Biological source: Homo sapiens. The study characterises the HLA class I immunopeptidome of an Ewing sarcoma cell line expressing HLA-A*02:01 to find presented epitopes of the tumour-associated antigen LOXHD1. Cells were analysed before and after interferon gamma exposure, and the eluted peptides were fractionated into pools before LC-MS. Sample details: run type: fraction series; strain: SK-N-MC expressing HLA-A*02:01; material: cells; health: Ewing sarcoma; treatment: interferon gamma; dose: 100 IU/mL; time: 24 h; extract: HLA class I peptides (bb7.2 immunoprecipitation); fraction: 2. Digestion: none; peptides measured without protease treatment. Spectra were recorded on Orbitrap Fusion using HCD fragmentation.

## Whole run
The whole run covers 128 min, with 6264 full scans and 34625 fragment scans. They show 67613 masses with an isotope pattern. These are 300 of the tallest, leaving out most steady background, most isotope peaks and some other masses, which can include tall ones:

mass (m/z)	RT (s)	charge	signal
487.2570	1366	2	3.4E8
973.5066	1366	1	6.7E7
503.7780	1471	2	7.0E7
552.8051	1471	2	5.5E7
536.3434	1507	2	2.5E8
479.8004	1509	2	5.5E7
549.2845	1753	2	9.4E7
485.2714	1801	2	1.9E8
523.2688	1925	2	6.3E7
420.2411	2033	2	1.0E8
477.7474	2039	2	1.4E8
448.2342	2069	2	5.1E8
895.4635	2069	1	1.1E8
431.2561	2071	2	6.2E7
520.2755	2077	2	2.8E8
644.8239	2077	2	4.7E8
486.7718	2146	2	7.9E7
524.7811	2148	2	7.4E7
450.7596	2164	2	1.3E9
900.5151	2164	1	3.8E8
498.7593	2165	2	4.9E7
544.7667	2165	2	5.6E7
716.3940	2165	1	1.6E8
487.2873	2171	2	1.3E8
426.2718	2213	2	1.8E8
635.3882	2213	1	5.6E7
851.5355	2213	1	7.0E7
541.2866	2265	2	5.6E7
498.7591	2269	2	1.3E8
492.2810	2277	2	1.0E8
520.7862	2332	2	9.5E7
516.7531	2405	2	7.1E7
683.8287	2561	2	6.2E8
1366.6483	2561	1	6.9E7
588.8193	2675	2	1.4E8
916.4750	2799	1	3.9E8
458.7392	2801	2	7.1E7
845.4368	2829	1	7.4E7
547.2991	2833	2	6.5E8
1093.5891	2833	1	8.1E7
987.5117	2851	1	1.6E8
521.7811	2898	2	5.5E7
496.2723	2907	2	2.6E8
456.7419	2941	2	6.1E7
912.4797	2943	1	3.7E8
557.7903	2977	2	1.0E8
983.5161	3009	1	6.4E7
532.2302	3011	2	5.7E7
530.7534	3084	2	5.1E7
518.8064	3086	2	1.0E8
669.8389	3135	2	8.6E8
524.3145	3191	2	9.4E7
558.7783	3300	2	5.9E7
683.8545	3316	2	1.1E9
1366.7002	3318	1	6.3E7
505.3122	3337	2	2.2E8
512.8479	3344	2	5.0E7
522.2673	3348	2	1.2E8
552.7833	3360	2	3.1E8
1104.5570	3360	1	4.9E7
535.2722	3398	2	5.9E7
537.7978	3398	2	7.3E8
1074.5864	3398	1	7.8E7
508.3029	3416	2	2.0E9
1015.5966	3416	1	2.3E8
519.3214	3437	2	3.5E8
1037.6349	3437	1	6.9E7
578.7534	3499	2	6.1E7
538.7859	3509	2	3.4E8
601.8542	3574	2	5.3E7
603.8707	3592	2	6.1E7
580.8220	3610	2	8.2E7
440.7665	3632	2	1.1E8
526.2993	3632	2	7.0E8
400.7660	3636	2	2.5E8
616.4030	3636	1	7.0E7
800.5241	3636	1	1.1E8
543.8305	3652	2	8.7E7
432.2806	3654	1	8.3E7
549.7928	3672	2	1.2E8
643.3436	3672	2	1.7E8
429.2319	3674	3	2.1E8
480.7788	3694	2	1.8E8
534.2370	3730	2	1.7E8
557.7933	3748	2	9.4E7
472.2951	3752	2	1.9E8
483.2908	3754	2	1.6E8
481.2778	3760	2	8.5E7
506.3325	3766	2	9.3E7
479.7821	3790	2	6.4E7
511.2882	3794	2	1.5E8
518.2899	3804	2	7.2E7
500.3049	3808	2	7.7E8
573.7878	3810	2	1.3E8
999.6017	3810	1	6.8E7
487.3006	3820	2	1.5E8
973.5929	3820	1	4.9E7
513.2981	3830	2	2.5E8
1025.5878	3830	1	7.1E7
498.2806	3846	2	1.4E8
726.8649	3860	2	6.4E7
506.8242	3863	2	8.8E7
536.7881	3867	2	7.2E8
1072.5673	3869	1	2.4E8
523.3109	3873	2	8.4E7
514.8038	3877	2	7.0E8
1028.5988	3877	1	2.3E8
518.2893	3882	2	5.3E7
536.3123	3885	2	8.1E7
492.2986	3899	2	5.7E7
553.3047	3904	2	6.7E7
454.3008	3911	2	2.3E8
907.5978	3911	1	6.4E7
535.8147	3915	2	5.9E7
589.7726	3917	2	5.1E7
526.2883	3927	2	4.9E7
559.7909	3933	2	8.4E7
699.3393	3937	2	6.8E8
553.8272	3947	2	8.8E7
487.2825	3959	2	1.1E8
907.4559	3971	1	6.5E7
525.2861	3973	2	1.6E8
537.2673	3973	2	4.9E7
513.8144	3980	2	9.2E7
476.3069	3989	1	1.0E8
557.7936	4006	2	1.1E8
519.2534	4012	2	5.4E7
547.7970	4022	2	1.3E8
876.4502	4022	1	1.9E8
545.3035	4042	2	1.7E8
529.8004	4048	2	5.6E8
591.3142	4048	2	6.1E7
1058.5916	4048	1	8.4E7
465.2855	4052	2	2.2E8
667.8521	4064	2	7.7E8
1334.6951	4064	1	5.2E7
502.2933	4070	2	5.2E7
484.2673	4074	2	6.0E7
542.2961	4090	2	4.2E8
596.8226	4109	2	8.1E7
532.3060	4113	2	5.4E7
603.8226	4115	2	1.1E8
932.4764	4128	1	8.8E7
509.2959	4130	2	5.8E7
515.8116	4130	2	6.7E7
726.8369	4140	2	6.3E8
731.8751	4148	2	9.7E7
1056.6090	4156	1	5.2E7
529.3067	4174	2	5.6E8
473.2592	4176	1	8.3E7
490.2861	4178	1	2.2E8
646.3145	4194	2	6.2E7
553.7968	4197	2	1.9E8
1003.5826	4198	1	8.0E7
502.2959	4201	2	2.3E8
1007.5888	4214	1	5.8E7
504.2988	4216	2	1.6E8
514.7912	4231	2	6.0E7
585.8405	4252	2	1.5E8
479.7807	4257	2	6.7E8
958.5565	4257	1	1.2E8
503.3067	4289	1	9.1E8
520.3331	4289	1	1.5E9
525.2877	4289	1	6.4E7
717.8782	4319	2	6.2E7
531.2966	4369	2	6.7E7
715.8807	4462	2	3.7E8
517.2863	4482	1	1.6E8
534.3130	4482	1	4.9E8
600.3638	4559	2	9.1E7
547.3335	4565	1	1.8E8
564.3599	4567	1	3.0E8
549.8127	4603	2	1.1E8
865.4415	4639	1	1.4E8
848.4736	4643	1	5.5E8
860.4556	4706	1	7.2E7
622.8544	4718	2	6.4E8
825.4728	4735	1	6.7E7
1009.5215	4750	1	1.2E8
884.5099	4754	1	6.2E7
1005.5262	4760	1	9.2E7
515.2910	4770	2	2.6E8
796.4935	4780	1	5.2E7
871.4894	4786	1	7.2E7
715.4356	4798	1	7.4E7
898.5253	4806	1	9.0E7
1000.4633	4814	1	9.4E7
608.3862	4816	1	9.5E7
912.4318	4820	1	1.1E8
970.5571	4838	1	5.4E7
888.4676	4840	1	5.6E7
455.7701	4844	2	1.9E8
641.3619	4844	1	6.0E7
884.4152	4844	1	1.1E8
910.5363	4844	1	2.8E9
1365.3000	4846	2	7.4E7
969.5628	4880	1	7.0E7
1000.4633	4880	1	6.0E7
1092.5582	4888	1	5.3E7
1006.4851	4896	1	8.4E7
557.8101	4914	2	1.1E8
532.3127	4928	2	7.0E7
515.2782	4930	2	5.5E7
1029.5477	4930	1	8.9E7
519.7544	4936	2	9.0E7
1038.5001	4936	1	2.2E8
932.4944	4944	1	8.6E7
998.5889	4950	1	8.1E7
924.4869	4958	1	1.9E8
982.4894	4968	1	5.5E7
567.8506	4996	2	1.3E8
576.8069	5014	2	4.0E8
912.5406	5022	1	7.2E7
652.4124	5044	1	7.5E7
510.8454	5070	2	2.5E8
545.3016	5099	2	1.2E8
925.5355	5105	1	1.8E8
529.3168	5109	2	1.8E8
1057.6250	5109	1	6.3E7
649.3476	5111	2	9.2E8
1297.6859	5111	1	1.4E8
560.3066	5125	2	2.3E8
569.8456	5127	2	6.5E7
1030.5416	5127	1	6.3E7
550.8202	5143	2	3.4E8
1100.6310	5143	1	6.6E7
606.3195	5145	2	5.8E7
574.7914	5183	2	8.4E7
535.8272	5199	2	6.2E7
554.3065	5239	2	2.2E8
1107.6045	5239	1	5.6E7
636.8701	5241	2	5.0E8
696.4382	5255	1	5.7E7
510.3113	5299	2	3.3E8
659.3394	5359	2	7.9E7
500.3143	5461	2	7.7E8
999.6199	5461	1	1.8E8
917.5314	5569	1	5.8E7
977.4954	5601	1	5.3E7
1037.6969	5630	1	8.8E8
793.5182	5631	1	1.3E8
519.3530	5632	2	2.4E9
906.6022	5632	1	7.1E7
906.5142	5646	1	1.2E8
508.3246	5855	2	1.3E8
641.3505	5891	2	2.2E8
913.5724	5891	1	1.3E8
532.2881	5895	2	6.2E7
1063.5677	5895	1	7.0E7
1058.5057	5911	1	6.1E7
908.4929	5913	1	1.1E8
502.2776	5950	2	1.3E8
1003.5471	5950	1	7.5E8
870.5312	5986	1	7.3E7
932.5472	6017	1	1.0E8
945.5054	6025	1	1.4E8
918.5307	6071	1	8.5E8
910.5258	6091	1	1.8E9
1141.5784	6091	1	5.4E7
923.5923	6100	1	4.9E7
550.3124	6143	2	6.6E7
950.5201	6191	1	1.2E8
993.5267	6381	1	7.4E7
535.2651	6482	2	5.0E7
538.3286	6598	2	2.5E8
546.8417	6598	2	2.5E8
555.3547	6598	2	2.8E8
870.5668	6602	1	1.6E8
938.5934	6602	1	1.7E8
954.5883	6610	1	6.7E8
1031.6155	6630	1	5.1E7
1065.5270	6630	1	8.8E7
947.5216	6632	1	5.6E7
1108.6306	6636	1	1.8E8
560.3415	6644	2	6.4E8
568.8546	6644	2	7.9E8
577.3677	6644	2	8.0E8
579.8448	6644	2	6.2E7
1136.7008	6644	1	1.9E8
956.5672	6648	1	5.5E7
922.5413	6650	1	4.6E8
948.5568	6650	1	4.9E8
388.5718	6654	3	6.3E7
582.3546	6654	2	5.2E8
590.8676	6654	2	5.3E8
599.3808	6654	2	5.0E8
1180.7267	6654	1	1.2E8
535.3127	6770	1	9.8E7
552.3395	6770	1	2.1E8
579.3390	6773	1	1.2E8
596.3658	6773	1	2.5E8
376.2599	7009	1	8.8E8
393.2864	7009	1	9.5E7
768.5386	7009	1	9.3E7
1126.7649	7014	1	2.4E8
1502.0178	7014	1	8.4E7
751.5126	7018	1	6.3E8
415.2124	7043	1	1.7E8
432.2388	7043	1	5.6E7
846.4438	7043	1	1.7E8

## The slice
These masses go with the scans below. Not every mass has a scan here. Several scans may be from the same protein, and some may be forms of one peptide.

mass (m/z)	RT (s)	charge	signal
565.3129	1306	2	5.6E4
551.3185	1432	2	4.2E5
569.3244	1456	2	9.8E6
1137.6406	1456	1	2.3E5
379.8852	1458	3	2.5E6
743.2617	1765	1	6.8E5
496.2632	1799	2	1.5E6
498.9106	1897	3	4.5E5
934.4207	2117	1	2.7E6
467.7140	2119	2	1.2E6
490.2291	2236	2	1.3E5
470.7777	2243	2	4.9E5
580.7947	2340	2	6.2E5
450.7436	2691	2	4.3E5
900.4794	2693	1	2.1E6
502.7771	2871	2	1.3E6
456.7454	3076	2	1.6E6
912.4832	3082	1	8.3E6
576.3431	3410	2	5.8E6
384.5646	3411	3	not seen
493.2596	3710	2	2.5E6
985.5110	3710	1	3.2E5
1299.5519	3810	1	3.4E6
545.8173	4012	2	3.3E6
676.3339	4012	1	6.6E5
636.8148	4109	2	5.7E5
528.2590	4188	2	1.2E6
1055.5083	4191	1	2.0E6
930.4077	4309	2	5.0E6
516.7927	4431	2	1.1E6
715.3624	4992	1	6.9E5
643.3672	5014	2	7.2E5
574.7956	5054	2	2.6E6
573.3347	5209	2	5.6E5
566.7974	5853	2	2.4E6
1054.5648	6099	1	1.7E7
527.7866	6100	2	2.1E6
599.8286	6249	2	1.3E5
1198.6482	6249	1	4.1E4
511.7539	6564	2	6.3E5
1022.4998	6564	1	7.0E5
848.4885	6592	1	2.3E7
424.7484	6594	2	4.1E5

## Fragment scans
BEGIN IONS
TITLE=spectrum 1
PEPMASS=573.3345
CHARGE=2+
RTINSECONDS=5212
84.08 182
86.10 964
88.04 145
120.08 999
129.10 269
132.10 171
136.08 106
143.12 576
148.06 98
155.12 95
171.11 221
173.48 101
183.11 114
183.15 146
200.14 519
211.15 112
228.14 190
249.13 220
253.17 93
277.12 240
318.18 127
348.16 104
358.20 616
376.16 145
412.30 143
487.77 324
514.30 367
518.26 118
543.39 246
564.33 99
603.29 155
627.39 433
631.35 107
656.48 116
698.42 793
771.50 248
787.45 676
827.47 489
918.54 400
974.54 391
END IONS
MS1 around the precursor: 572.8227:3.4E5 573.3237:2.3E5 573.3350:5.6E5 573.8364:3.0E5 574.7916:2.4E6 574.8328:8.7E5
Assignments: 84.08 = K-NH3 immonium | 86.10 = L/I immonium | 88.04 = D immonium | 132.10 = y1 | 200.14 = a2 | 228.14 = b2 | 376.16 = int. LM[+15.9949]D | 412.30 = int. IKIG | 543.39 = y5 | 564.33 = parent-H2O++ | 603.29 = b5 | 656.48 = y6 | 771.50 = y7 | 918.54 = y8
Top candidate: NLM[+15.9949]DIKIGLL
Certainty: 75%
Also possible: NIM[+15.9949]DIKIGLL (20%)
From: Ras GTPase-activating-like protein IQGAP1 (IQGAP1, P46940) (or a close relative)
Likely also present: GIFEALRPLE/2 at m/z 572.82, with 148.06 = y1 | 171.11 = b2 | 318.18 = b3 | 358.20 = y3 | 514.30 = y4 | 518.26 = b5 | 627.39 = y5 | 631.35 = b6 | 698.42 = y6 | 787.45 = b7 | 827.47 = y7 | 974.54 = y8

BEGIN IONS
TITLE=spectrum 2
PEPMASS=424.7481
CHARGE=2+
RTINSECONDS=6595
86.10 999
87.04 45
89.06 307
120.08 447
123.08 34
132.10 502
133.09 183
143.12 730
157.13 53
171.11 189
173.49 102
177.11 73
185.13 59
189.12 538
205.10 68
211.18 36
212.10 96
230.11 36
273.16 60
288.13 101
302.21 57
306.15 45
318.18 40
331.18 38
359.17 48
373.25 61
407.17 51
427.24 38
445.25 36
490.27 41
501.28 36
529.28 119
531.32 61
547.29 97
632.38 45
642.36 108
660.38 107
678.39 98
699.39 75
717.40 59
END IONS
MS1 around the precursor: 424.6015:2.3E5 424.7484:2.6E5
Assignments: 86.10 = L/I immonium | 120.08 = F immonium | 132.10 = y1 | 143.12 = a2 | 157.13 = int. AL-CO | 171.11 = b2 | 185.13 = int. AL | 189.12 = y2 | 205.10 = int. FG | 212.10 = int. GTA-H2O | 230.11 = int. GTA | 288.13 = int. FGT-H2O | 302.21 = y3 | 306.15 = int. FGT | 318.18 = b3 | 373.25 = y4 | 529.28 = b6-H2O | 531.32 = y6 | 547.29 = b6 | 632.38 = a7 | 642.36 = b7-H2O | 660.38 = b7 | 678.39 = y7 | 699.39 = b8-H2O | 717.40 = b8
Top candidate: GLFGTALGL
Certainty: 99%
From: UDP-galactose translocator (SLC35A2, P78381)

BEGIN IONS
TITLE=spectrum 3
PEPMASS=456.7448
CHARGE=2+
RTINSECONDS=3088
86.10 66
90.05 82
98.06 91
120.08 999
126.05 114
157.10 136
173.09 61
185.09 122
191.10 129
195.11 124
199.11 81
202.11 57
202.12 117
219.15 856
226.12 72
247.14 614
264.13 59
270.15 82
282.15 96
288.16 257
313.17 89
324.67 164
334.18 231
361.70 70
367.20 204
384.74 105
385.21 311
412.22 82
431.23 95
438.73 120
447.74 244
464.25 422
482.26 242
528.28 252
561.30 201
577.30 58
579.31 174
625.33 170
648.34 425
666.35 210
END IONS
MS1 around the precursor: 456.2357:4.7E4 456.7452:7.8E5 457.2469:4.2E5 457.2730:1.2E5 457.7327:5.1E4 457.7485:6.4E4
Assignments: 90.05 = y1 | 120.08 = F immonium | 157.10 = int. SP-CO | 173.09 = y2-H2O | 185.09 = int. SP | 191.10 = y2 | 195.11 = int. PP | 199.11 = int. PT | 219.15 = a2 | 247.14 = b2 | 264.13 = int. SPP-H2O | 270.15 = y3-H2O | 282.15 = int. SPP | 288.16 = y3 | 334.18 = b3 | 367.20 = y4-H2O | 385.21 = y4 | 431.23 = b4 | 447.74 = parent-H2O++ | 464.25 = y5-H2O | 482.26 = y5 | 528.28 = b5 | 561.30 = y6-H2O | 579.31 = y6 | 625.33 = b6 | 648.34 = y7-H2O | 666.35 = y7
Top candidate: FVSPPPPTA
Certainty: 99%
From: Interferon regulatory factor 2-binding protein 2 (IRF2BP2, Q7Z5L9)

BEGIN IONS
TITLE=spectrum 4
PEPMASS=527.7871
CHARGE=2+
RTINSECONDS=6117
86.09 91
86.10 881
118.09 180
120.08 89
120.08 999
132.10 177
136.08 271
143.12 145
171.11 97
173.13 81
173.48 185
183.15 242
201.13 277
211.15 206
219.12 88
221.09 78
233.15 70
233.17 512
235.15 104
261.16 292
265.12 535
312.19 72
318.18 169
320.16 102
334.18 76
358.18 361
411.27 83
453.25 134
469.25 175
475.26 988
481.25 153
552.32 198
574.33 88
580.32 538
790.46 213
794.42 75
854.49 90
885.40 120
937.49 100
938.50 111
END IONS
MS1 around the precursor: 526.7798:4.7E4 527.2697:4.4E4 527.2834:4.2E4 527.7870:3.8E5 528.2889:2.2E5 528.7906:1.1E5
Assignments: 86.10 = L/I immonium | 118.09 = y1 | 120.08 = F immonium | 136.08 = Y immonium | 143.12 = int. LG-CO | 171.11 = int. LG | 183.15 = int. PI-CO | 201.13 = y2-CH4SO | 211.15 = int. PI | 221.09 = int. GY | 233.17 = a2 | 261.16 = b2 | 265.12 = y2 | 318.18 = b3 | 320.16 = int. GYV | 334.18 = int. LGY | 358.18 = int. PIM[+15.9949] | 411.27 = y4-CH4SO | 453.25 = a4 | 475.26 = y4 | 481.25 = b4 | 552.32 = a5 | 574.33 = y5 | 580.32 = b5 | 790.46 = b7 | 794.42 = y7 | 937.49 = b8 | 938.50 = b8 isotope
Top candidate: FLGYVPIM[+15.9949]V
Certainty: 99%
From: DNA-directed RNA polymerase I subunit RPA2 (POLR1B, Q9H9Y6)

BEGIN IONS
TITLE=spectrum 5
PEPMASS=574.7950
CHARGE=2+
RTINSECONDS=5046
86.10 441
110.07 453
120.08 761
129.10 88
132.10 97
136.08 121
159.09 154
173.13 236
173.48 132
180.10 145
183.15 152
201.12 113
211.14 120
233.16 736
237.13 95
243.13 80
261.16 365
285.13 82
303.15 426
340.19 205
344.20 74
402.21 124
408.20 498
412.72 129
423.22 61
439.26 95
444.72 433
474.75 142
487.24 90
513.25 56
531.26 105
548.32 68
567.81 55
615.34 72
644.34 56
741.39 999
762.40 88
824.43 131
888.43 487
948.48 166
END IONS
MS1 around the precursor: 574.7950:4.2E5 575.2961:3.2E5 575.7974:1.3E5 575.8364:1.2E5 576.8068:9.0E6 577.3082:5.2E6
Assignments: 86.10 = L/I immonium | 110.07 = H immonium | 120.08 = F immonium | 183.15 = int. PI-CO | 211.14 = int. PI | 233.16 = a2 | 237.13 = int. VH | 243.13 = int. IE | 261.16 = b2 | 285.13 = y2-H2O | 303.15 = y2 | 340.19 = int. PIE | 344.20 = b3-CH4SO | 402.21 = y3 | 408.20 = b3 | 412.72 = y7-CH4SO++ | 439.26 = int. PIEV | 444.72 = y7++ | 487.24 = b4-H2O | 513.25 = y4-H2O | 531.26 = y4 | 644.34 = y5 | 741.39 = y6 | 824.43 = y7-CH4SO | 888.43 = y7
Top candidate: FIM[+15.9949]PIEVHF
Certainty: 99%
From: Protein ENL (MLLT1, Q03111)

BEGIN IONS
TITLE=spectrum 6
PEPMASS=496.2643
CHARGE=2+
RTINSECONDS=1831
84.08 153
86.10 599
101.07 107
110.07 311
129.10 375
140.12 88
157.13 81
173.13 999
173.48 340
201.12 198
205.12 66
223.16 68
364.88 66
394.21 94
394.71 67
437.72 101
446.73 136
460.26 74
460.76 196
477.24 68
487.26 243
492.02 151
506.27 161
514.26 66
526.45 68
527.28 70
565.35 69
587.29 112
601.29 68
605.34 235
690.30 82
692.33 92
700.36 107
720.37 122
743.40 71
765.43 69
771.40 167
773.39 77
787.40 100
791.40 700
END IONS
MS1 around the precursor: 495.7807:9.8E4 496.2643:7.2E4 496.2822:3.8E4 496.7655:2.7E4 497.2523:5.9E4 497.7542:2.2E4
Assignments: -
Top candidate: unidentified

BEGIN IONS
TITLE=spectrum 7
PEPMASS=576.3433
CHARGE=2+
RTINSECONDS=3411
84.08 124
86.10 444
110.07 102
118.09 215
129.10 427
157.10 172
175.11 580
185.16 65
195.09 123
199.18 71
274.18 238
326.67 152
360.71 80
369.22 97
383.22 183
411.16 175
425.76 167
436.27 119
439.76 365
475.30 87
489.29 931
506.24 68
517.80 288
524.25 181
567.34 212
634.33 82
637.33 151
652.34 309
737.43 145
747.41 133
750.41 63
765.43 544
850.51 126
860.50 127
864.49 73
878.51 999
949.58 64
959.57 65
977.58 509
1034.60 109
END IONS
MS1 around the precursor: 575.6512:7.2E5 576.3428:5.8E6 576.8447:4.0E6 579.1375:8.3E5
Assignments: 84.08 = K-NH3 immonium | 86.10 = L/I immonium | 110.07 = H immonium | 118.09 = y1 | 157.10 = y2-H2O | 175.11 = y2 | 195.09 = int. GH | 274.18 = y3 | 326.67 = b6++ | 383.22 = b7++ | 411.16 = int. GHTD | 436.27 = b4 | 439.76 = b8++ | 489.29 = b9++ | 517.80 = b10++ | 567.34 = parent-H2O++ | 634.33 = b6-H2O | 652.34 = b6 | 737.43 = a7 | 747.41 = b7-H2O | 765.43 = b7 | 850.51 = a8 | 860.50 = b8-H2O | 878.51 = b8 | 949.58 = a9 | 959.57 = b9-H2O | 977.58 = b9 | 1034.60 = b10
Top candidate: KLGHTDILVGV
Certainty: 99%
From: Exosome complex component RRP42 (EXOSC7, Q15024)

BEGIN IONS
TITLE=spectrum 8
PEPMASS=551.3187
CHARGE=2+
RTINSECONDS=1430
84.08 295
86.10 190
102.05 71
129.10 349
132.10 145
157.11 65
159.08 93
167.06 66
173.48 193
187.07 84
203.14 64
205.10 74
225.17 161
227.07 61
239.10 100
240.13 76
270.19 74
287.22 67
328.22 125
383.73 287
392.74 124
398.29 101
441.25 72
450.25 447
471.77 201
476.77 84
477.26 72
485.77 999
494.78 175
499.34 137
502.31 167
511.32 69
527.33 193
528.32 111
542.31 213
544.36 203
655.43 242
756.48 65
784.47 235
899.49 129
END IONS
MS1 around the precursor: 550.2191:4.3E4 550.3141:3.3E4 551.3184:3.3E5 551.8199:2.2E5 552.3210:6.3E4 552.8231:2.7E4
Assignments: 84.08 = K-NH3 immonium | 86.10 = L/I immonium | 102.05 = E immonium | 132.10 = y1 | 159.08 = int. DA-CO | 187.07 = int. DA | 203.14 = y2 | 270.19 = b2 | 328.22 = b5++ | 383.73 = b6-H2O++ | 392.74 = b6++ | 398.29 = b3 | 441.25 = b7-H2O++ | 450.25 = b7++ | 476.77 = b8-H2O++ | 477.26 = b8-NH3++ | 485.77 = b8++ | 499.34 = a4 | 527.33 = b4 | 542.31 = parent-H2O++ | 655.43 = b5 | 756.48 = a6 | 784.47 = b6 | 899.49 = b7
Top candidate: RLKEKEDAL
Certainty: 98%
From: DnaJ homolog subfamily C member 1 (DNAJC1, Q96KC8)

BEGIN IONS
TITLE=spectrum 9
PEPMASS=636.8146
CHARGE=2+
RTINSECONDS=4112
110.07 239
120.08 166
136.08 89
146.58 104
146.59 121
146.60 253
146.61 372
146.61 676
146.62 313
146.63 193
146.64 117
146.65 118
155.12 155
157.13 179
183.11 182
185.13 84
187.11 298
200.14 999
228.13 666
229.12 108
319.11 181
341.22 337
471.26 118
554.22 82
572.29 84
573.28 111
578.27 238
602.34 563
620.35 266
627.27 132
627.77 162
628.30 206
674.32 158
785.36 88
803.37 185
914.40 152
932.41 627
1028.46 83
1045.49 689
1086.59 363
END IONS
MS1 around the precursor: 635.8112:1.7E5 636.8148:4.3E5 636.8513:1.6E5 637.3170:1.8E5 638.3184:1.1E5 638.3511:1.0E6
Assignments: 110.07 = H immonium | 120.08 = F immonium | 200.14 = a2 | 228.13 = b2 | 341.22 = b3 | 573.28 = y5 | 578.27 = b10++ | 628.30 = parent-NH3++ | 674.32 = y6 | 785.36 = y7-H2O | 803.37 = y7 | 914.40 = y8-H2O | 932.41 = y8 | 1028.46 = y9-NH3 | 1045.49 = y9
Top candidate: NLIEETGHFNV
Certainty: 99%
From: Protein ENL (MLLT1, Q03111)

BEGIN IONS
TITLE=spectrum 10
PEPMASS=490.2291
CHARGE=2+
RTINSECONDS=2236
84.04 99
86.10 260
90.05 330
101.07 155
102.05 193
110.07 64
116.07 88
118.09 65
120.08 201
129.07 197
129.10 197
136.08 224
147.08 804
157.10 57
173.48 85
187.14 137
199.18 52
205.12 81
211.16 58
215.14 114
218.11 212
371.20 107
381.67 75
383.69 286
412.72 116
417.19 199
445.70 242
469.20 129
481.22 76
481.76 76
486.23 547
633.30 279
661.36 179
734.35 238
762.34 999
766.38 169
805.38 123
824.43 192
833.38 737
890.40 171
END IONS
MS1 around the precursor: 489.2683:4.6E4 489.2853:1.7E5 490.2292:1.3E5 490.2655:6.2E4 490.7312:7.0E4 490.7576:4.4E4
Assignments: 84.04 = E-H2O immonium | 90.05 = y1 | 102.05 = E immonium | 120.08 = F immonium | 129.07 = y2-H2O | 147.08 = y2 | 218.11 = y3 | 371.20 = b3 | 381.67 = b6++ | 417.19 = b7++ | 445.70 = b8++ | 469.20 = b4-NH3 | 481.22 = parent-H2O++ | 486.23 = b4 | 633.30 = b5 | 734.35 = a6 | 762.34 = b6 | 805.38 = a7 | 833.38 = b7 | 890.40 = b8
Top candidate: RVDDFEAGA
Certainty: 99%
From: FAS-associated death domain protein (FADD, Q13158)

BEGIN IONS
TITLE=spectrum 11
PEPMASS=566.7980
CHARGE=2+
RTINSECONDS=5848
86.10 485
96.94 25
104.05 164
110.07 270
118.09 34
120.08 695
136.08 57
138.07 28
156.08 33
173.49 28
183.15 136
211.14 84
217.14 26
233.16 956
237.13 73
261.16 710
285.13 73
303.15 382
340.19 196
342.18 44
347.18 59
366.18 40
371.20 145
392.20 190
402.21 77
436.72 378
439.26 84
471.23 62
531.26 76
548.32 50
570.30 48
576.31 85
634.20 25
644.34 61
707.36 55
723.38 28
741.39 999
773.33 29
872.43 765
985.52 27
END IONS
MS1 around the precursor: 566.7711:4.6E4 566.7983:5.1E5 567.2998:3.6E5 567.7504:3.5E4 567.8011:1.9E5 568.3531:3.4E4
Against scan 5, the neutral mass is about 15.99 Da lighter. Shared peaks include that scan's b2, y2, y3, y4, y5 and y6. Moved by the same mass, divided by the ion's charge: scan 5's b3 to 392.20, y7 to 872.43, y7++ to 436.72.
Assignments: 86.10 = L/I immonium | 104.05 = M immonium | 110.07 = H immonium | 120.08 = F immonium | 183.15 = int. PI-CO | 211.14 = int. PI | 233.16 = a2 | 237.13 = int. VH | 261.16 = b2 | 285.13 = y2-H2O | 303.15 = y2 | 340.19 = int. PIE | 342.18 = int. IMP | 366.18 = int. EVH | 371.20 = y6++ | 392.20 = b3 | 402.21 = y3 | 436.72 = y7++ | 439.26 = int. PIEV | 471.23 = int. MPIE | 531.26 = y4 | 576.31 = int. PIEVH | 644.34 = y5 | 723.38 = y6-H2O | 741.39 = y6 | 872.43 = y7 | 985.52 = y8
Top candidate: FIMPIEVHF
Certainty: 99%
From: Protein ENL (MLLT1, Q03111)

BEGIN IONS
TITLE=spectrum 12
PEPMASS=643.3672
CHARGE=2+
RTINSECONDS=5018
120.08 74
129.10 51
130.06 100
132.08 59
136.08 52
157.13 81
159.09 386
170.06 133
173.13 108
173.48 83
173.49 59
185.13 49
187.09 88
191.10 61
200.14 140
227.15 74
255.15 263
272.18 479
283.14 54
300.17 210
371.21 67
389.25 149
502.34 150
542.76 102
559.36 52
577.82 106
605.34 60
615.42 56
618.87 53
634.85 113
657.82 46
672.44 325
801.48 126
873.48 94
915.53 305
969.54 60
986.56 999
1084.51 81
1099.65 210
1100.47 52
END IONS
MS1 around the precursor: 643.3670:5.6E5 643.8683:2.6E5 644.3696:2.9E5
Assignments: 157.13 = int. LA-CO | 159.09 = W immonium | 185.13 = int. LA | 272.18 = a2 | 300.17 = b2 | 371.21 = b3 | 389.25 = y3 | 502.34 = y4 | 577.82 = b10++ | 615.42 = y5 | 634.85 = parent-NH3++ | 672.44 = y6 | 801.48 = y7 | 915.53 = y8 | 969.54 = y9-NH3 | 986.56 = y9 | 1099.65 = y10
Top candidate: WLANEGLITRL
Certainty: 99%
From: Ras GTPase-activating-like protein IQGAP1 (IQGAP1, P46940)

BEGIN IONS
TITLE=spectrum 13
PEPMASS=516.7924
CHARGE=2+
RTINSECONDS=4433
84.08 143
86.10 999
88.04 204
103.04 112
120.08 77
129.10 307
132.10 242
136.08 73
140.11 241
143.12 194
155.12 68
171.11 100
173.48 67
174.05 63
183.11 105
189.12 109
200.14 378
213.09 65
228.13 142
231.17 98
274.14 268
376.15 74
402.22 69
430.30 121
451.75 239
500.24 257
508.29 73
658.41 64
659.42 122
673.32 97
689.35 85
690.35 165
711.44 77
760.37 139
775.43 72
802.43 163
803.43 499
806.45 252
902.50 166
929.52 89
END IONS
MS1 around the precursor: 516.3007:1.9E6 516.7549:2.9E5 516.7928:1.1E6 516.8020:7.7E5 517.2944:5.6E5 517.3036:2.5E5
Assignments: 84.08 = K-NH3 immonium | 86.10 = L/I immonium | 88.04 = D immonium | 132.10 = y1 | 171.11 = y2-H2O | 189.12 = y2 | 200.14 = a2 | 228.13 = b2 | 376.15 = int. LM[+15.9949]D | 430.30 = y4 | 658.41 = y6
Top candidate: NLM[+15.9949]DIKIGL
Certainty: 75%
Also possible: NIM[+15.9949]DIKIGL (20%)
From: Ras GTPase-activating-like protein IQGAP1 (IQGAP1, P46940) (or a close relative)

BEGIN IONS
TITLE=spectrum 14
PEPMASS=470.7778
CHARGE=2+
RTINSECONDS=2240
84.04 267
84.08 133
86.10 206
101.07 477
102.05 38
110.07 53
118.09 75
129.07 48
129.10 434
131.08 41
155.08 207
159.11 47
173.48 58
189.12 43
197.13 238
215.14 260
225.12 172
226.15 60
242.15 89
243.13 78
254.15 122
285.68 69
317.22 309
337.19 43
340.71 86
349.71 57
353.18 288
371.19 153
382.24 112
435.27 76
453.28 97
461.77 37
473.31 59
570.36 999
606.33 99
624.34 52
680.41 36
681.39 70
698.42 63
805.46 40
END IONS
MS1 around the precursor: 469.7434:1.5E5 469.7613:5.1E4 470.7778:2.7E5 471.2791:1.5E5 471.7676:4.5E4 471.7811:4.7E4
Assignments: 84.04 = E-H2O immonium | 84.08 = K-NH3 immonium | 86.10 = L/I immonium | 101.07 = Q immonium | 102.05 = a1 | 118.09 = y1 | 155.08 = int. PG | 189.12 = y2 | 215.14 = a2 | 225.12 = b2-H2O | 242.15 = int. LQ | 243.13 = b2 | 254.15 = int. PGV | 285.68 = y6++ | 317.22 = y3 | 349.71 = y7++ | 353.18 = b3-H2O | 371.19 = b3 | 382.24 = int. PGVK | 453.28 = int. PGVKA | 461.77 = parent-H2O++ | 473.31 = y5 | 570.36 = y6 | 606.33 = b6-H2O | 624.34 = b6 | 681.39 = y7-NH3 | 698.42 = y7 | 805.46 = b8-H2O
Top candidate: ELQPGVKAV
Certainty: 99%
From: E3 SUMO-protein ligase PIAS4 (PIAS4, Q8N2W9)

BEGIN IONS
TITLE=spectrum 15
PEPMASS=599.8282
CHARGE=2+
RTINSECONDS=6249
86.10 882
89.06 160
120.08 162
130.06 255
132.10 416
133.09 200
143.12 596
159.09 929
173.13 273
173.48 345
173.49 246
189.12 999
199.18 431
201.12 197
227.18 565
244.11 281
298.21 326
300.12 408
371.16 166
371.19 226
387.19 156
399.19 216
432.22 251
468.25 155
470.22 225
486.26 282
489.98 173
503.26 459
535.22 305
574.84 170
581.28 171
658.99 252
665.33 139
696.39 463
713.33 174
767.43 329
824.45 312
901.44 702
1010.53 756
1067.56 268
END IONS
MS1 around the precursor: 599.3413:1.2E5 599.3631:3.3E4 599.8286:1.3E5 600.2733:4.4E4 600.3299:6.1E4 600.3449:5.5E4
Assignments: 86.10 = L/I immonium | 132.10 = y1 | 159.09 = W immonium | 189.12 = y2 | 199.18 = a2 | 227.18 = b2 | 244.11 = int. GW | 298.21 = b3 | 300.12 = int. PSD | 371.16 = int. APSD | 399.19 = int. PSDV | 432.22 = y4 | 470.22 = int. PSDVA | 503.26 = y5 | 696.39 = b7 | 767.43 = b8 | 824.45 = b9 | 901.44 = y9 | 1010.53 = b10 | 1067.56 = b11
Top candidate: LLAPSDVAGWGI
Certainty: 99%
From: Histone-lysine N-methyltransferase EZH2 (EZH2, Q15910)

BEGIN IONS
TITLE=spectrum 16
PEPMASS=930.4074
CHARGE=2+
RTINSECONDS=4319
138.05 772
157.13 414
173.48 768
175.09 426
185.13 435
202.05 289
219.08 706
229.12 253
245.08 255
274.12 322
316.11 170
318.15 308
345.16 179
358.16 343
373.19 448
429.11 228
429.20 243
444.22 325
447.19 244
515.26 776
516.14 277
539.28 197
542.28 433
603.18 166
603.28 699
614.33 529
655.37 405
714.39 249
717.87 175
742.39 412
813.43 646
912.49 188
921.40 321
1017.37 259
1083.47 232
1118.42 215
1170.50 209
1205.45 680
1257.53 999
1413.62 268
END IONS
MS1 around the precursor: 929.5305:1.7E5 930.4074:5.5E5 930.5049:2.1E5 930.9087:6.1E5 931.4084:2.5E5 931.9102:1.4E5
Assignments: -
Top candidate: no reliable match

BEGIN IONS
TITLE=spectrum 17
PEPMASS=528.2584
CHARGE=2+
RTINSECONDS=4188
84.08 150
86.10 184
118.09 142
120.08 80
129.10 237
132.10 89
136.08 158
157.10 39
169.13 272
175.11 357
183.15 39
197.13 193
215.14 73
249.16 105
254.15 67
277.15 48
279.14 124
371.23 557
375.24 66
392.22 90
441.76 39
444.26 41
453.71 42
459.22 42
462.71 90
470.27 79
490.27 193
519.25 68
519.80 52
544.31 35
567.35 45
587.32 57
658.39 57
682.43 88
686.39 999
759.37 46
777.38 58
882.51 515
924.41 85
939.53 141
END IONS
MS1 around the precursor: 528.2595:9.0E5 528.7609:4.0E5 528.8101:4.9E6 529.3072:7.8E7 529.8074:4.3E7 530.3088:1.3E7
Assignments: 86.10 = L/I immonium | 132.10 = y1 | 136.08 = Y immonium | 215.14 = y2-CH4SO | 249.16 = a2 | 277.15 = b2 | 279.14 = y2 | 519.25 = parent-H2O++ | 759.37 = b7-H2O | 777.38 = b7 | 924.41 = b8
Top candidate: YLENGTVM[+15.9949]L
Certainty: 90%
From: DNA-directed RNA polymerase I subunit RPA2 (POLR1B, Q9H9Y6)
Likely also present: KVFDPVPVGV/2 at m/z 528.81, with 118.09 = y1 | 175.11 = y2 | 371.23 = y4 | 375.24 = b3 | 490.27 = b4 | 567.35 = y6 | 587.32 = b5 | 686.39 = b6 | 882.51 = b8 | 939.53 = b9

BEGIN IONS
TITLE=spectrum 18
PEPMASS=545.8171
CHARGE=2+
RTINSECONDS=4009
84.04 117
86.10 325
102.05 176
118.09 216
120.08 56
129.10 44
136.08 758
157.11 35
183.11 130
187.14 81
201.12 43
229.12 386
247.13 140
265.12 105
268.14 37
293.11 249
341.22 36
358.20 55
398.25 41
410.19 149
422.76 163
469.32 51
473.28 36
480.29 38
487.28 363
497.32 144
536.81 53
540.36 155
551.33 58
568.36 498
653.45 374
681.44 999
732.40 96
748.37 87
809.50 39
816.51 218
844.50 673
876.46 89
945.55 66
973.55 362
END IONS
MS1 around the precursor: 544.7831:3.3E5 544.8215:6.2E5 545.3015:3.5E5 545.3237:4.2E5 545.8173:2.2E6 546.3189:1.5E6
Assignments: 84.04 = E-H2O immonium | 86.10 = L/I immonium | 102.05 = E immonium | 118.09 = y1 | 136.08 = Y immonium | 229.12 = y2-H2O | 247.13 = y2 | 265.12 = int. YE-CO | 268.14 = b2-NH3 | 293.11 = int. YE | 341.22 = b6++ | 398.25 = b3 | 410.19 = y3 | 422.76 = b7++ | 469.32 = a4 | 480.29 = b4-NH3 | 487.28 = b8++ | 497.32 = b4 | 536.81 = parent-H2O++ | 540.36 = a5 | 551.33 = b5-NH3 | 568.36 = b5 | 653.45 = a6 | 681.44 = b6 | 816.51 = a7 | 844.50 = b7 | 945.55 = a8 | 973.55 = b8
Top candidate: RQLVAIYEV
Certainty: 99%
From: DnaJ homolog subfamily C member 1 (DNAJC1, Q96KC8)

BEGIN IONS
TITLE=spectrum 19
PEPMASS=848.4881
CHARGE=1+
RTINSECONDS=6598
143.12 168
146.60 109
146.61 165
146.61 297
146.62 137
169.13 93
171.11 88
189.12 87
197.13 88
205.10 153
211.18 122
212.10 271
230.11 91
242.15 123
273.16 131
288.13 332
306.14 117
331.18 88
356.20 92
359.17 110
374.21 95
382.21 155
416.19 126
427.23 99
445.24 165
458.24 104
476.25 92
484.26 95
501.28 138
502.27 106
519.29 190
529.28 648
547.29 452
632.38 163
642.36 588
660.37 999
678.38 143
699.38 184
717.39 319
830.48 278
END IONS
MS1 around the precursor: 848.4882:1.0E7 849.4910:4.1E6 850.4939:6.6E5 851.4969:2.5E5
The same neutral mass as scan 2, at another charge and at about the same time. The peaks in common include scan 2's b2, b6, b7, b8, y2 and y7.
Assignments: 143.12 = a2 | 171.11 = b2 | 189.12 = y2 | 205.10 = int. FG | 212.10 = int. GTA-H2O | 230.11 = int. GTA | 242.15 = int. ALG | 288.13 = int. FGT-H2O | 306.14 = int. FGT | 458.24 = b5-H2O | 476.25 = b5 | 519.29 = a6 | 529.28 = b6-H2O | 547.29 = b6 | 632.38 = a7 | 642.36 = b7-H2O | 660.37 = b7 | 678.38 = y7 | 699.38 = b8-H2O | 717.39 = b8 | 830.48 = parent-H2O
Top candidate: GLFGTALGL
Certainty: 98%
From: UDP-galactose translocator (SLC35A2, P78381)

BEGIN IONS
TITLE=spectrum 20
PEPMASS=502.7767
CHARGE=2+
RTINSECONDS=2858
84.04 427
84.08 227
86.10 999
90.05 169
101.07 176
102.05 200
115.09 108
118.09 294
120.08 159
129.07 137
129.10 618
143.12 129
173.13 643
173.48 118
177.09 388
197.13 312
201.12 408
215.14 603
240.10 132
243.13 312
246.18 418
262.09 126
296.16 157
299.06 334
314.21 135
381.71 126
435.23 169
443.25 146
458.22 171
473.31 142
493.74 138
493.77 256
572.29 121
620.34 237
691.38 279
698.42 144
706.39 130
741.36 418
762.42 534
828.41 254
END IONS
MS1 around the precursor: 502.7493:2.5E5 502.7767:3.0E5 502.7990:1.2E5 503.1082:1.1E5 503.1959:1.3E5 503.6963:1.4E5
Assignments: 84.04 = E-H2O immonium | 84.08 = K-NH3 immonium | 86.10 = L/I immonium | 102.05 = a1 | 118.09 = y1 | 215.14 = a2 | 243.13 = b2 | 246.18 = y2 | 262.09 = int. M[+15.9949]N | 296.16 = b3-H2O | 381.71 = y7++ | 435.23 = b8-H2O++ | 473.31 = y4 | 493.77 = parent-H2O++ | 620.34 = y5 | 691.38 = y6 | 698.42 = y7-CH4SO | 741.36 = b7-H2O | 762.42 = y7
Top candidate: ELAAM[+15.9949]NIKV
Certainty: 99%
From: DNA-directed RNA polymerase I subunit RPA2 (POLR1B, Q9H9Y6)
Likely also present: SLLEEQQSA/2 at m/z 502.75, with 90.05 = y1 | 177.09 = y2 | 201.12 = b2 | 314.21 = b3 | 443.25 = b4 | 572.29 = b5 | 828.41 = b7

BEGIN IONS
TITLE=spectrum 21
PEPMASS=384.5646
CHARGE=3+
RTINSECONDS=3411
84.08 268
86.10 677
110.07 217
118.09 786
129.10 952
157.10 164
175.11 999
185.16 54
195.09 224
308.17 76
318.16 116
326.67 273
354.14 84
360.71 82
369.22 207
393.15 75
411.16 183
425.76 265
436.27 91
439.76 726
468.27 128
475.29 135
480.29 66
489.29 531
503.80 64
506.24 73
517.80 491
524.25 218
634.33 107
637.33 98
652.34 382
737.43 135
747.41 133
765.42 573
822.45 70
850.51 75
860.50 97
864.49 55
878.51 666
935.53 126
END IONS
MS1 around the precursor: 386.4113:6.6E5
The same neutral mass as scan 7, in a different charge state and at about the same time. The peaks in common include that scan's b6++, b7, b8, b8++, b9++, b10++, y1 and y2.
Assignments: 84.08 = K-NH3 immonium | 86.10 = L/I immonium | 110.07 = H immonium | 118.09 = y1 | 157.10 = y2-H2O | 175.11 = y2 | 195.09 = int. GH | 308.17 = int. LGH | 318.16 = b6-NH3++ | 326.67 = b6++ | 354.14 = int. HTD | 411.16 = int. GHTD | 436.27 = b4 | 439.76 = b8++ | 480.29 = b9-H2O++ | 489.29 = b9++ | 517.80 = b10++ | 634.33 = b6-H2O | 652.34 = b6 | 737.43 = a7 | 747.41 = b7-H2O | 765.42 = b7 | 850.51 = a8 | 860.50 = b8-H2O | 878.51 = b8
Top candidate: KLGHTDILVGV
Certainty: 99%
From: Exosome complex component RRP42 (EXOSC7, Q15024)

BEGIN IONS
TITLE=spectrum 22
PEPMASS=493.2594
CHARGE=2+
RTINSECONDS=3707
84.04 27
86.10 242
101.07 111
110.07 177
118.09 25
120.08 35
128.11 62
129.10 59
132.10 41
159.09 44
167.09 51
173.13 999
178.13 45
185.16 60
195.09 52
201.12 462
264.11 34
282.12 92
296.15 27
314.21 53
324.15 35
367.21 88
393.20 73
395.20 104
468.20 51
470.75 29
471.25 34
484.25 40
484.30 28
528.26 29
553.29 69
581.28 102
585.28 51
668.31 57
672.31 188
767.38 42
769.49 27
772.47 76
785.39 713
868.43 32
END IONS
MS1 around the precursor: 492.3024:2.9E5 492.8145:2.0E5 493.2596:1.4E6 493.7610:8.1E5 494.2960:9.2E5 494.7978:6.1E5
Assignments: 86.10 = L/I immonium | 110.07 = H immonium | 118.09 = y1 | 159.09 = W immonium | 167.09 = int. GH-CO | 173.13 = a2 | 195.09 = int. GH | 201.12 = b2 | 264.11 = int. SGH-H2O | 282.12 = int. SGH | 296.15 = int. HW-CO | 314.21 = b3 | 324.15 = int. HW | 393.20 = y7++ | 395.20 = int. LSGH | 468.20 = int. SGHW | 484.25 = parent-H2O++ | 528.26 = y4 | 585.28 = y5 | 672.31 = y6 | 767.38 = y7-H2O | 785.39 = y7 | 868.43 = b8
Top candidate: TVLSGHWSV
Certainty: 99%
From: Endoplasmic reticulum transmembrane helix translocase (ATP13A1, Q9HD20)

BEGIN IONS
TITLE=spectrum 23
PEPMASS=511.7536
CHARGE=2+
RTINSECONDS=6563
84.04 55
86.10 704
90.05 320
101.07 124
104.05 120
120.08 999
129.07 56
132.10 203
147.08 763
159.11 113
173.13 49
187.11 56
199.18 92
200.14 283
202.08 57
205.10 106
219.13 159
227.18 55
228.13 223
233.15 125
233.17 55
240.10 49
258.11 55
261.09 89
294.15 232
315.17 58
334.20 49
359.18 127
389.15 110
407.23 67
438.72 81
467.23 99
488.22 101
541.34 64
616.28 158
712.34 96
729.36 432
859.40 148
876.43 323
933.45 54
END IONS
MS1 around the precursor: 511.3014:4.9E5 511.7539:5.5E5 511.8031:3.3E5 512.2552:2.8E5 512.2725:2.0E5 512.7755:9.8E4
Assignments: 84.04 = E-H2O immonium | 86.10 = L/I immonium | 90.05 = y1 | 101.07 = Q immonium | 104.05 = M immonium | 120.08 = F immonium | 129.07 = y2-H2O | 147.08 = y2 | 200.14 = a2 | 205.10 = int. FG | 228.13 = b2 | 240.10 = int. EQ-H2O | 258.11 = int. EQ | 261.09 = int. ME | 294.15 = y3 | 359.18 = b3 | 389.15 = int. MEQ | 407.23 = y4 | 488.22 = b4 | 616.28 = b5 | 712.34 = b6-NH3 | 729.36 = b6 | 859.40 = b7-NH3 | 876.43 = b7 | 933.45 = b8
Top candidate: NLMEQLFGA
Certainty: 99%
From: Lebercilin (LCA5, Q86VQ0)

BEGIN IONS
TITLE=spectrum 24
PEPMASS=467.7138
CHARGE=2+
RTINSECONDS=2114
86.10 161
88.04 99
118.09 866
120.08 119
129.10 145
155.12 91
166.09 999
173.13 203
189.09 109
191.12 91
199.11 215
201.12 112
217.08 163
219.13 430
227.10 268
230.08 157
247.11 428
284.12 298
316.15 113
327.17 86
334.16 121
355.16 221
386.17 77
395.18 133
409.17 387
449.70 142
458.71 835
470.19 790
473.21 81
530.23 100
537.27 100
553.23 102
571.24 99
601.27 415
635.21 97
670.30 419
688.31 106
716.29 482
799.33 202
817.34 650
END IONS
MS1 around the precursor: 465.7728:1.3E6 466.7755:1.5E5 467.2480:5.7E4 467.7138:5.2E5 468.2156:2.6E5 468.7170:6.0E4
Assignments: 88.04 = D immonium | 118.09 = y1 | 189.09 = int. DT-CO | 199.11 = int. PE-CO | 201.12 = y2-H2O | 217.08 = int. DT | 219.13 = y2 | 227.10 = int. PE | 247.11 = b2 | 284.12 = int. PEG | 316.15 = y3-H2O | 334.16 = y3 | 355.16 = int. PEGA | 458.71 = parent-H2O++ | 470.19 = int. PEGAD | 473.21 = b4 | 530.23 = b5 | 537.27 = b6-CH4SO | 571.24 = int. PEGADT | 601.27 = b6 | 670.30 = y7-H2O | 688.31 = y7 | 716.29 = b7 | 799.33 = b8-H2O | 817.34 = b8
Top candidate: VM[+15.9949]PEGADTV
Certainty: 99%
From: Protein ENL (MLLT1, Q03111)

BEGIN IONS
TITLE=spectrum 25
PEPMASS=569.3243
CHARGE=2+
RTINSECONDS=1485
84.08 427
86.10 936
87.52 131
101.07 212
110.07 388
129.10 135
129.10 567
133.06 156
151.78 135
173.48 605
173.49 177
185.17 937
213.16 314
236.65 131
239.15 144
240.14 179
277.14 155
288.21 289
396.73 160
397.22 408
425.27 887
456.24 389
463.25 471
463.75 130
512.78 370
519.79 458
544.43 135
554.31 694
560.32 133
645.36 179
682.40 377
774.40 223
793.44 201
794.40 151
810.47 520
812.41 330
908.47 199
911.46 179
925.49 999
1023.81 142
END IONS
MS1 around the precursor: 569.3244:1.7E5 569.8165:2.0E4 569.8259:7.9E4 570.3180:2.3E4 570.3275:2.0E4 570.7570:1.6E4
Assignments: 84.08 = K-NH3 immonium | 86.10 = L/I immonium | 101.07 = Q immonium | 110.07 = H immonium | 185.17 = a2 | 213.16 = b2 | 288.21 = y2 | 396.73 = y6-H2O++ | 397.22 = y6-NH3++ | 425.27 = y3 | 463.25 = y7++ | 519.79 = y8++ | 554.31 = y4 | 560.32 = parent-H2O++ | 682.40 = y5 | 793.44 = y6-NH3 | 810.47 = y6 | 908.47 = y7-NH3 | 925.49 = y7
Top candidate: VLDQKEHRL
Certainty: 99%
From: Heterogeneous nuclear ribonucleoprotein A/B (HNRNPAB, Q99729)

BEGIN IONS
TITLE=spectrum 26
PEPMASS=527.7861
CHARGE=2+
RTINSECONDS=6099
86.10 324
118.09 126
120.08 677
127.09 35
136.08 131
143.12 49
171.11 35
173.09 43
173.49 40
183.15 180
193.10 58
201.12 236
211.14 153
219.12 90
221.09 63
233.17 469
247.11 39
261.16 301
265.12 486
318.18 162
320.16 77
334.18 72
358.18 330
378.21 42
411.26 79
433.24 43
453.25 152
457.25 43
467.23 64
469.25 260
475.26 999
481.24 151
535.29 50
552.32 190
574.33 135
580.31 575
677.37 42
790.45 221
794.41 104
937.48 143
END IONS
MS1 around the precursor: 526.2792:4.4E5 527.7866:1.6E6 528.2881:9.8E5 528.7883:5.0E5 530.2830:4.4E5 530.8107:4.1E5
Same precursor as scan 4 and at about the same time. The peaks in common include scan 4's b5, b7, b8, y1, y2, y4, y5 and y7.
Assignments: 86.10 = L/I immonium | 118.09 = y1 | 120.08 = F immonium | 136.08 = Y immonium | 143.12 = int. LG-CO | 171.11 = int. LG | 183.15 = int. PI-CO | 193.10 = int. GY-CO | 201.12 = y2-CH4SO | 211.14 = int. PI | 221.09 = int. GY | 233.17 = a2 | 247.11 = y2-H2O | 261.16 = b2 | 265.12 = y2 | 318.18 = b3 | 320.16 = int. GYV | 334.18 = int. LGY | 358.18 = int. PIM[+15.9949] | 378.21 = y3 | 411.26 = y4-CH4SO | 433.24 = int. LGYV | 453.25 = a4 | 457.25 = y4-H2O | 475.26 = y4 | 481.24 = b4 | 552.32 = a5 | 574.33 = y5 | 580.31 = b5 | 677.37 = b6 | 790.45 = b7 | 794.41 = y7 | 937.48 = b8
Top candidate: FLGYVPIM[+15.9949]V
Certainty: 99%
From: DNA-directed RNA polymerase I subunit RPA2 (POLR1B, Q9H9Y6)

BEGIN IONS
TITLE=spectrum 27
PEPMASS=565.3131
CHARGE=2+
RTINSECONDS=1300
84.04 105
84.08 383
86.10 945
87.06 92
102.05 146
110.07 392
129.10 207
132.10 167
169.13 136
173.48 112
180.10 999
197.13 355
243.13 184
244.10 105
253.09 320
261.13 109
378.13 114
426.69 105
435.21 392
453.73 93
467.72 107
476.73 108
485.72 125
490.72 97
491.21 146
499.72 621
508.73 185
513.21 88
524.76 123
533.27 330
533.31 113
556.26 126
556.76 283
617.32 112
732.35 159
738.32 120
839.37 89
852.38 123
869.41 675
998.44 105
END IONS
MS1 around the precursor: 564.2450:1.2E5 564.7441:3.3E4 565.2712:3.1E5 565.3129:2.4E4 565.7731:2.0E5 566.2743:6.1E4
Assignments: -
Top candidate: unidentified

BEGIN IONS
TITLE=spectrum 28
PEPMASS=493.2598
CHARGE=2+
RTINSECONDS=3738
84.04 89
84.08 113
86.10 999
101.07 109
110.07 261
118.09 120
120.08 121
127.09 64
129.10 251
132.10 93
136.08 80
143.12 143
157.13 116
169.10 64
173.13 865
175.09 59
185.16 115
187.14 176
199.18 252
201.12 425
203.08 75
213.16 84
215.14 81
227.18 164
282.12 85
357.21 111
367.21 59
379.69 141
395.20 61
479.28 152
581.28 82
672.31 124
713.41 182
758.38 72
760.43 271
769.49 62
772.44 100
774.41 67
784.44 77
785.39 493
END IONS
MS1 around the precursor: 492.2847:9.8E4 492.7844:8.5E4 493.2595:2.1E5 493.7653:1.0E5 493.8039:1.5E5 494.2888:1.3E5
Same precursor as scan 22. Recurring here: that scan's b2, y1, y6 and y7.
Assignments: 86.10 = L/I immonium | 110.07 = H immonium | 118.09 = y1 | 173.13 = a2 | 185.16 = int. VL-CO | 201.12 = b2 | 213.16 = int. VL | 282.12 = int. SGH | 395.20 = int. LSGH | 672.31 = y6 | 785.39 = y7
Top candidate: TVLSGHWSV
Certainty: 90%
From: Endoplasmic reticulum transmembrane helix translocase (ATP13A1, Q9HD20)

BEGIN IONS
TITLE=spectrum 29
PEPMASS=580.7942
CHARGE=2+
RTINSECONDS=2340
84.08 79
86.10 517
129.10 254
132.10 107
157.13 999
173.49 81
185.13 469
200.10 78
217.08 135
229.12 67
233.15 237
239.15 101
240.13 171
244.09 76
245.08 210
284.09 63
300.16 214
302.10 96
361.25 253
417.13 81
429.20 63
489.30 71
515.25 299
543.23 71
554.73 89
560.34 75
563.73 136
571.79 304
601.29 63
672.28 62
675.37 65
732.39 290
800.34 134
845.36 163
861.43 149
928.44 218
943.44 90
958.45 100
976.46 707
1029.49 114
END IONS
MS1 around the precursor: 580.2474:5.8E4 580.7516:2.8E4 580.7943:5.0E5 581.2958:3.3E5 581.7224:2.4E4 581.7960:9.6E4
Assignments: 84.08 = K-NH3 immonium | 86.10 = L/I immonium | 132.10 = y1 | 157.13 = a2 | 185.13 = b2 | 200.10 = int. AQ | 217.08 = int. DE-CO | 229.12 = int. LD | 233.15 = y2 | 244.09 = int. GDA | 245.08 = int. DE | 284.09 = int. DEG-H2O | 300.16 = b3 | 302.10 = int. DEG | 361.25 = y3 | 417.13 = int. DEGD | 429.20 = b4 | 489.30 = y4 | 515.25 = b10++ | 560.34 = y5 | 571.79 = parent-H2O++ | 672.28 = b7 | 675.37 = y6 | 732.39 = y7 | 800.34 = b8 | 861.43 = y8 | 928.44 = b9 | 958.45 = y9-H2O | 976.46 = y9 | 1029.49 = b10
Top candidate: ALDEGDAQKTL
Certainty: 99%
From: Ras GTPase-activating-like protein IQGAP1 (IQGAP1, P46940)

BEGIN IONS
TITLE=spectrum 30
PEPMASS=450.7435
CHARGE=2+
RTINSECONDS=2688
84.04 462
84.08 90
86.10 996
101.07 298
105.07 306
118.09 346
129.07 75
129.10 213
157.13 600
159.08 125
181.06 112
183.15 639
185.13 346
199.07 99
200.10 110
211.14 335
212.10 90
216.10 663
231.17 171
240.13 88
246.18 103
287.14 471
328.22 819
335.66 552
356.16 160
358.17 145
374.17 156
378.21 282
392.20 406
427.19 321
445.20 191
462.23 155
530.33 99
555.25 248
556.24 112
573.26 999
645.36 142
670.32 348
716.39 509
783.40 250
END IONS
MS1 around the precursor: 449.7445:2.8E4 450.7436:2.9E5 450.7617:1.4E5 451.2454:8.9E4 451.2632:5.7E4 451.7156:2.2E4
Assignments: 84.04 = Q-NH3 immonium | 86.10 = L/I immonium | 101.07 = a1 | 118.09 = y1 | 183.15 = int. PL-CO | 199.07 = b2-NH3 | 211.14 = int. PL | 216.10 = b2 | 231.17 = y2 | 328.22 = y3 | 358.17 = int. QTQ | 427.19 = b4-H2O | 445.20 = b4 | 555.25 = b5-H2O | 556.24 = b5-NH3 | 573.26 = b5 | 670.32 = b6 | 783.40 = b7
Top candidate: QSQTQPLV
Certainty: 90%
From: Mediator of RNA polymerase II transcription subunit 15 (MED15, Q96RN5)

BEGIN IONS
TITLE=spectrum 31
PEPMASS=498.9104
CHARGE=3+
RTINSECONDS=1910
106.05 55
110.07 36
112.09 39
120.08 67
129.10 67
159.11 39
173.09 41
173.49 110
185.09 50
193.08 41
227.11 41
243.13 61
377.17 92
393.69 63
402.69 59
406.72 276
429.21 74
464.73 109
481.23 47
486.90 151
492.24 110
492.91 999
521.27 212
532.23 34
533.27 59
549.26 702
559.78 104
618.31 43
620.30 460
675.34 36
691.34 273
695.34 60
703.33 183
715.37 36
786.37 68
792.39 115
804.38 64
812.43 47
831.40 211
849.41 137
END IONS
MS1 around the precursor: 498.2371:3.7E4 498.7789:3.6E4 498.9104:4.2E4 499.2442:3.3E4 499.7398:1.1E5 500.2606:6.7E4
Assignments: -
Top candidate: no peptide assigned

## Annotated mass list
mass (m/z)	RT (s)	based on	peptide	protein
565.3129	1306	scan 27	unknown	-
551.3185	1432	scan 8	RLKEKEDAL	DNAJC1
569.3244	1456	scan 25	VLDQKEHRL	HNRNPAB
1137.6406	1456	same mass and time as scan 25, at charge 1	VLDQKEHRL	HNRNPAB
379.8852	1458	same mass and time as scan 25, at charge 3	VLDQKEHRL	HNRNPAB
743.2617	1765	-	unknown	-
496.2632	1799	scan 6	unknown	-
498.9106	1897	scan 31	unknown	-
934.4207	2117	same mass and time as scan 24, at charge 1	VM[+15.9949]PEGADTV	MLLT1
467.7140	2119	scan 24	VM[+15.9949]PEGADTV	MLLT1
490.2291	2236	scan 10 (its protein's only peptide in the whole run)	RVDDFEAGA	FADD (rests on one peptide)
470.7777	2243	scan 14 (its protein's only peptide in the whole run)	ELQPGVKAV	PIAS4 (rests on one peptide)
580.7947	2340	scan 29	ALDEGDAQKTL	IQGAP1
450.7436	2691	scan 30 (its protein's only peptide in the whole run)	QSQTQPLV	MED15 (rests on one peptide)
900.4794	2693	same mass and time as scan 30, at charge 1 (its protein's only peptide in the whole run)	QSQTQPLV	MED15 (rests on one peptide)
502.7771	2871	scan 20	ELAAM[+15.9949]NIKV	POLR1B
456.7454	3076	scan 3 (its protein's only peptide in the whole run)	FVSPPPPTA	IRF2BP2 (rests on one peptide)
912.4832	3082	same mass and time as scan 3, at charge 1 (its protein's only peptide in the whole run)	FVSPPPPTA	IRF2BP2 (rests on one peptide)
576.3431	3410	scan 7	KLGHTDILVGV	EXOSC7
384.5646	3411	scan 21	KLGHTDILVGV	EXOSC7
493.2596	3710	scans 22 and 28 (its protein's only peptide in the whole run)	TVLSGHWSV	ATP13A1 (rests on one peptide)
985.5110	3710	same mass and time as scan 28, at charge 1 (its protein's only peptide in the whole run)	TVLSGHWSV	ATP13A1 (rests on one peptide)
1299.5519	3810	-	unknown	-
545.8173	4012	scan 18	RQLVAIYEV	DNAJC1
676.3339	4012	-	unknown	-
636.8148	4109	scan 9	NLIEETGHFNV	MLLT1
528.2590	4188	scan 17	YLENGTVM[+15.9949]L	POLR1B
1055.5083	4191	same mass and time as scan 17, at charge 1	YLENGTVM[+15.9949]L	POLR1B
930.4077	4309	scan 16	unknown	-
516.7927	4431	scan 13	NLM[+15.9949]DIKIGL (I or L uncertain)	IQGAP1 (or a close relative)
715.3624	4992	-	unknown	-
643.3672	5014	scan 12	WLANEGLITRL	IQGAP1
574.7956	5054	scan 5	FIM[+15.9949]PIEVHF	MLLT1
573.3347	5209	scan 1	NLM[+15.9949]DIKIGLL (I or L uncertain)	IQGAP1 (or a close relative)
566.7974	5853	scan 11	FIMPIEVHF	MLLT1
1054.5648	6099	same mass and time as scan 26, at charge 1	FLGYVPIM[+15.9949]V	POLR1B
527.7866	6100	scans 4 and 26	FLGYVPIM[+15.9949]V	POLR1B
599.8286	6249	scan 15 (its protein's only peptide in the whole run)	LLAPSDVAGWGI	EZH2 (rests on one peptide)
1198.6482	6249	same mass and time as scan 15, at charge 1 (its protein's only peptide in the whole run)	LLAPSDVAGWGI	EZH2 (rests on one peptide)
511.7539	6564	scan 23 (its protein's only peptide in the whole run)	NLMEQLFGA	LCA5 (rests on one peptide)
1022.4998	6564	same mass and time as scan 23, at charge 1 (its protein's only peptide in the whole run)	NLMEQLFGA	LCA5 (rests on one peptide)
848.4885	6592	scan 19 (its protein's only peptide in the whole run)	GLFGTALGL	SLC35A2 (rests on one peptide)
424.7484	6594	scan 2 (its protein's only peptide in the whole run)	GLFGTALGL	SLC35A2 (rests on one peptide)

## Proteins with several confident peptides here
- Scans 1, 12, 13 and 29: 4 peptides of Ras GTPase-activating-like protein IQGAP1 (IQGAP1, P46940). These scans cover residues 548-558, 742-752 and 911-920 of its 1657 residues. 2 of the peptides could also come from a close relative.
- Scans 4, 17, 20 and 26: 3 peptides of DNA-directed RNA polymerase I subunit RPA2 (POLR1B, Q9H9Y6). These scans cover residues 133-141, 228-236 and 1122-1130 of its 1135 residues.
- Scans 5, 9, 11 and 24: 3 peptides of Protein ENL (MLLT1, Q03111). These scans cover residues 81-89, 143-151 and 520-530 of its 559 residues.
- Scans 8 and 18: 2 peptides of DnaJ homolog subfamily C member 1 (DNAJC1, Q96KC8). These scans cover residues 107-115 and 256-264 of its 554 residues.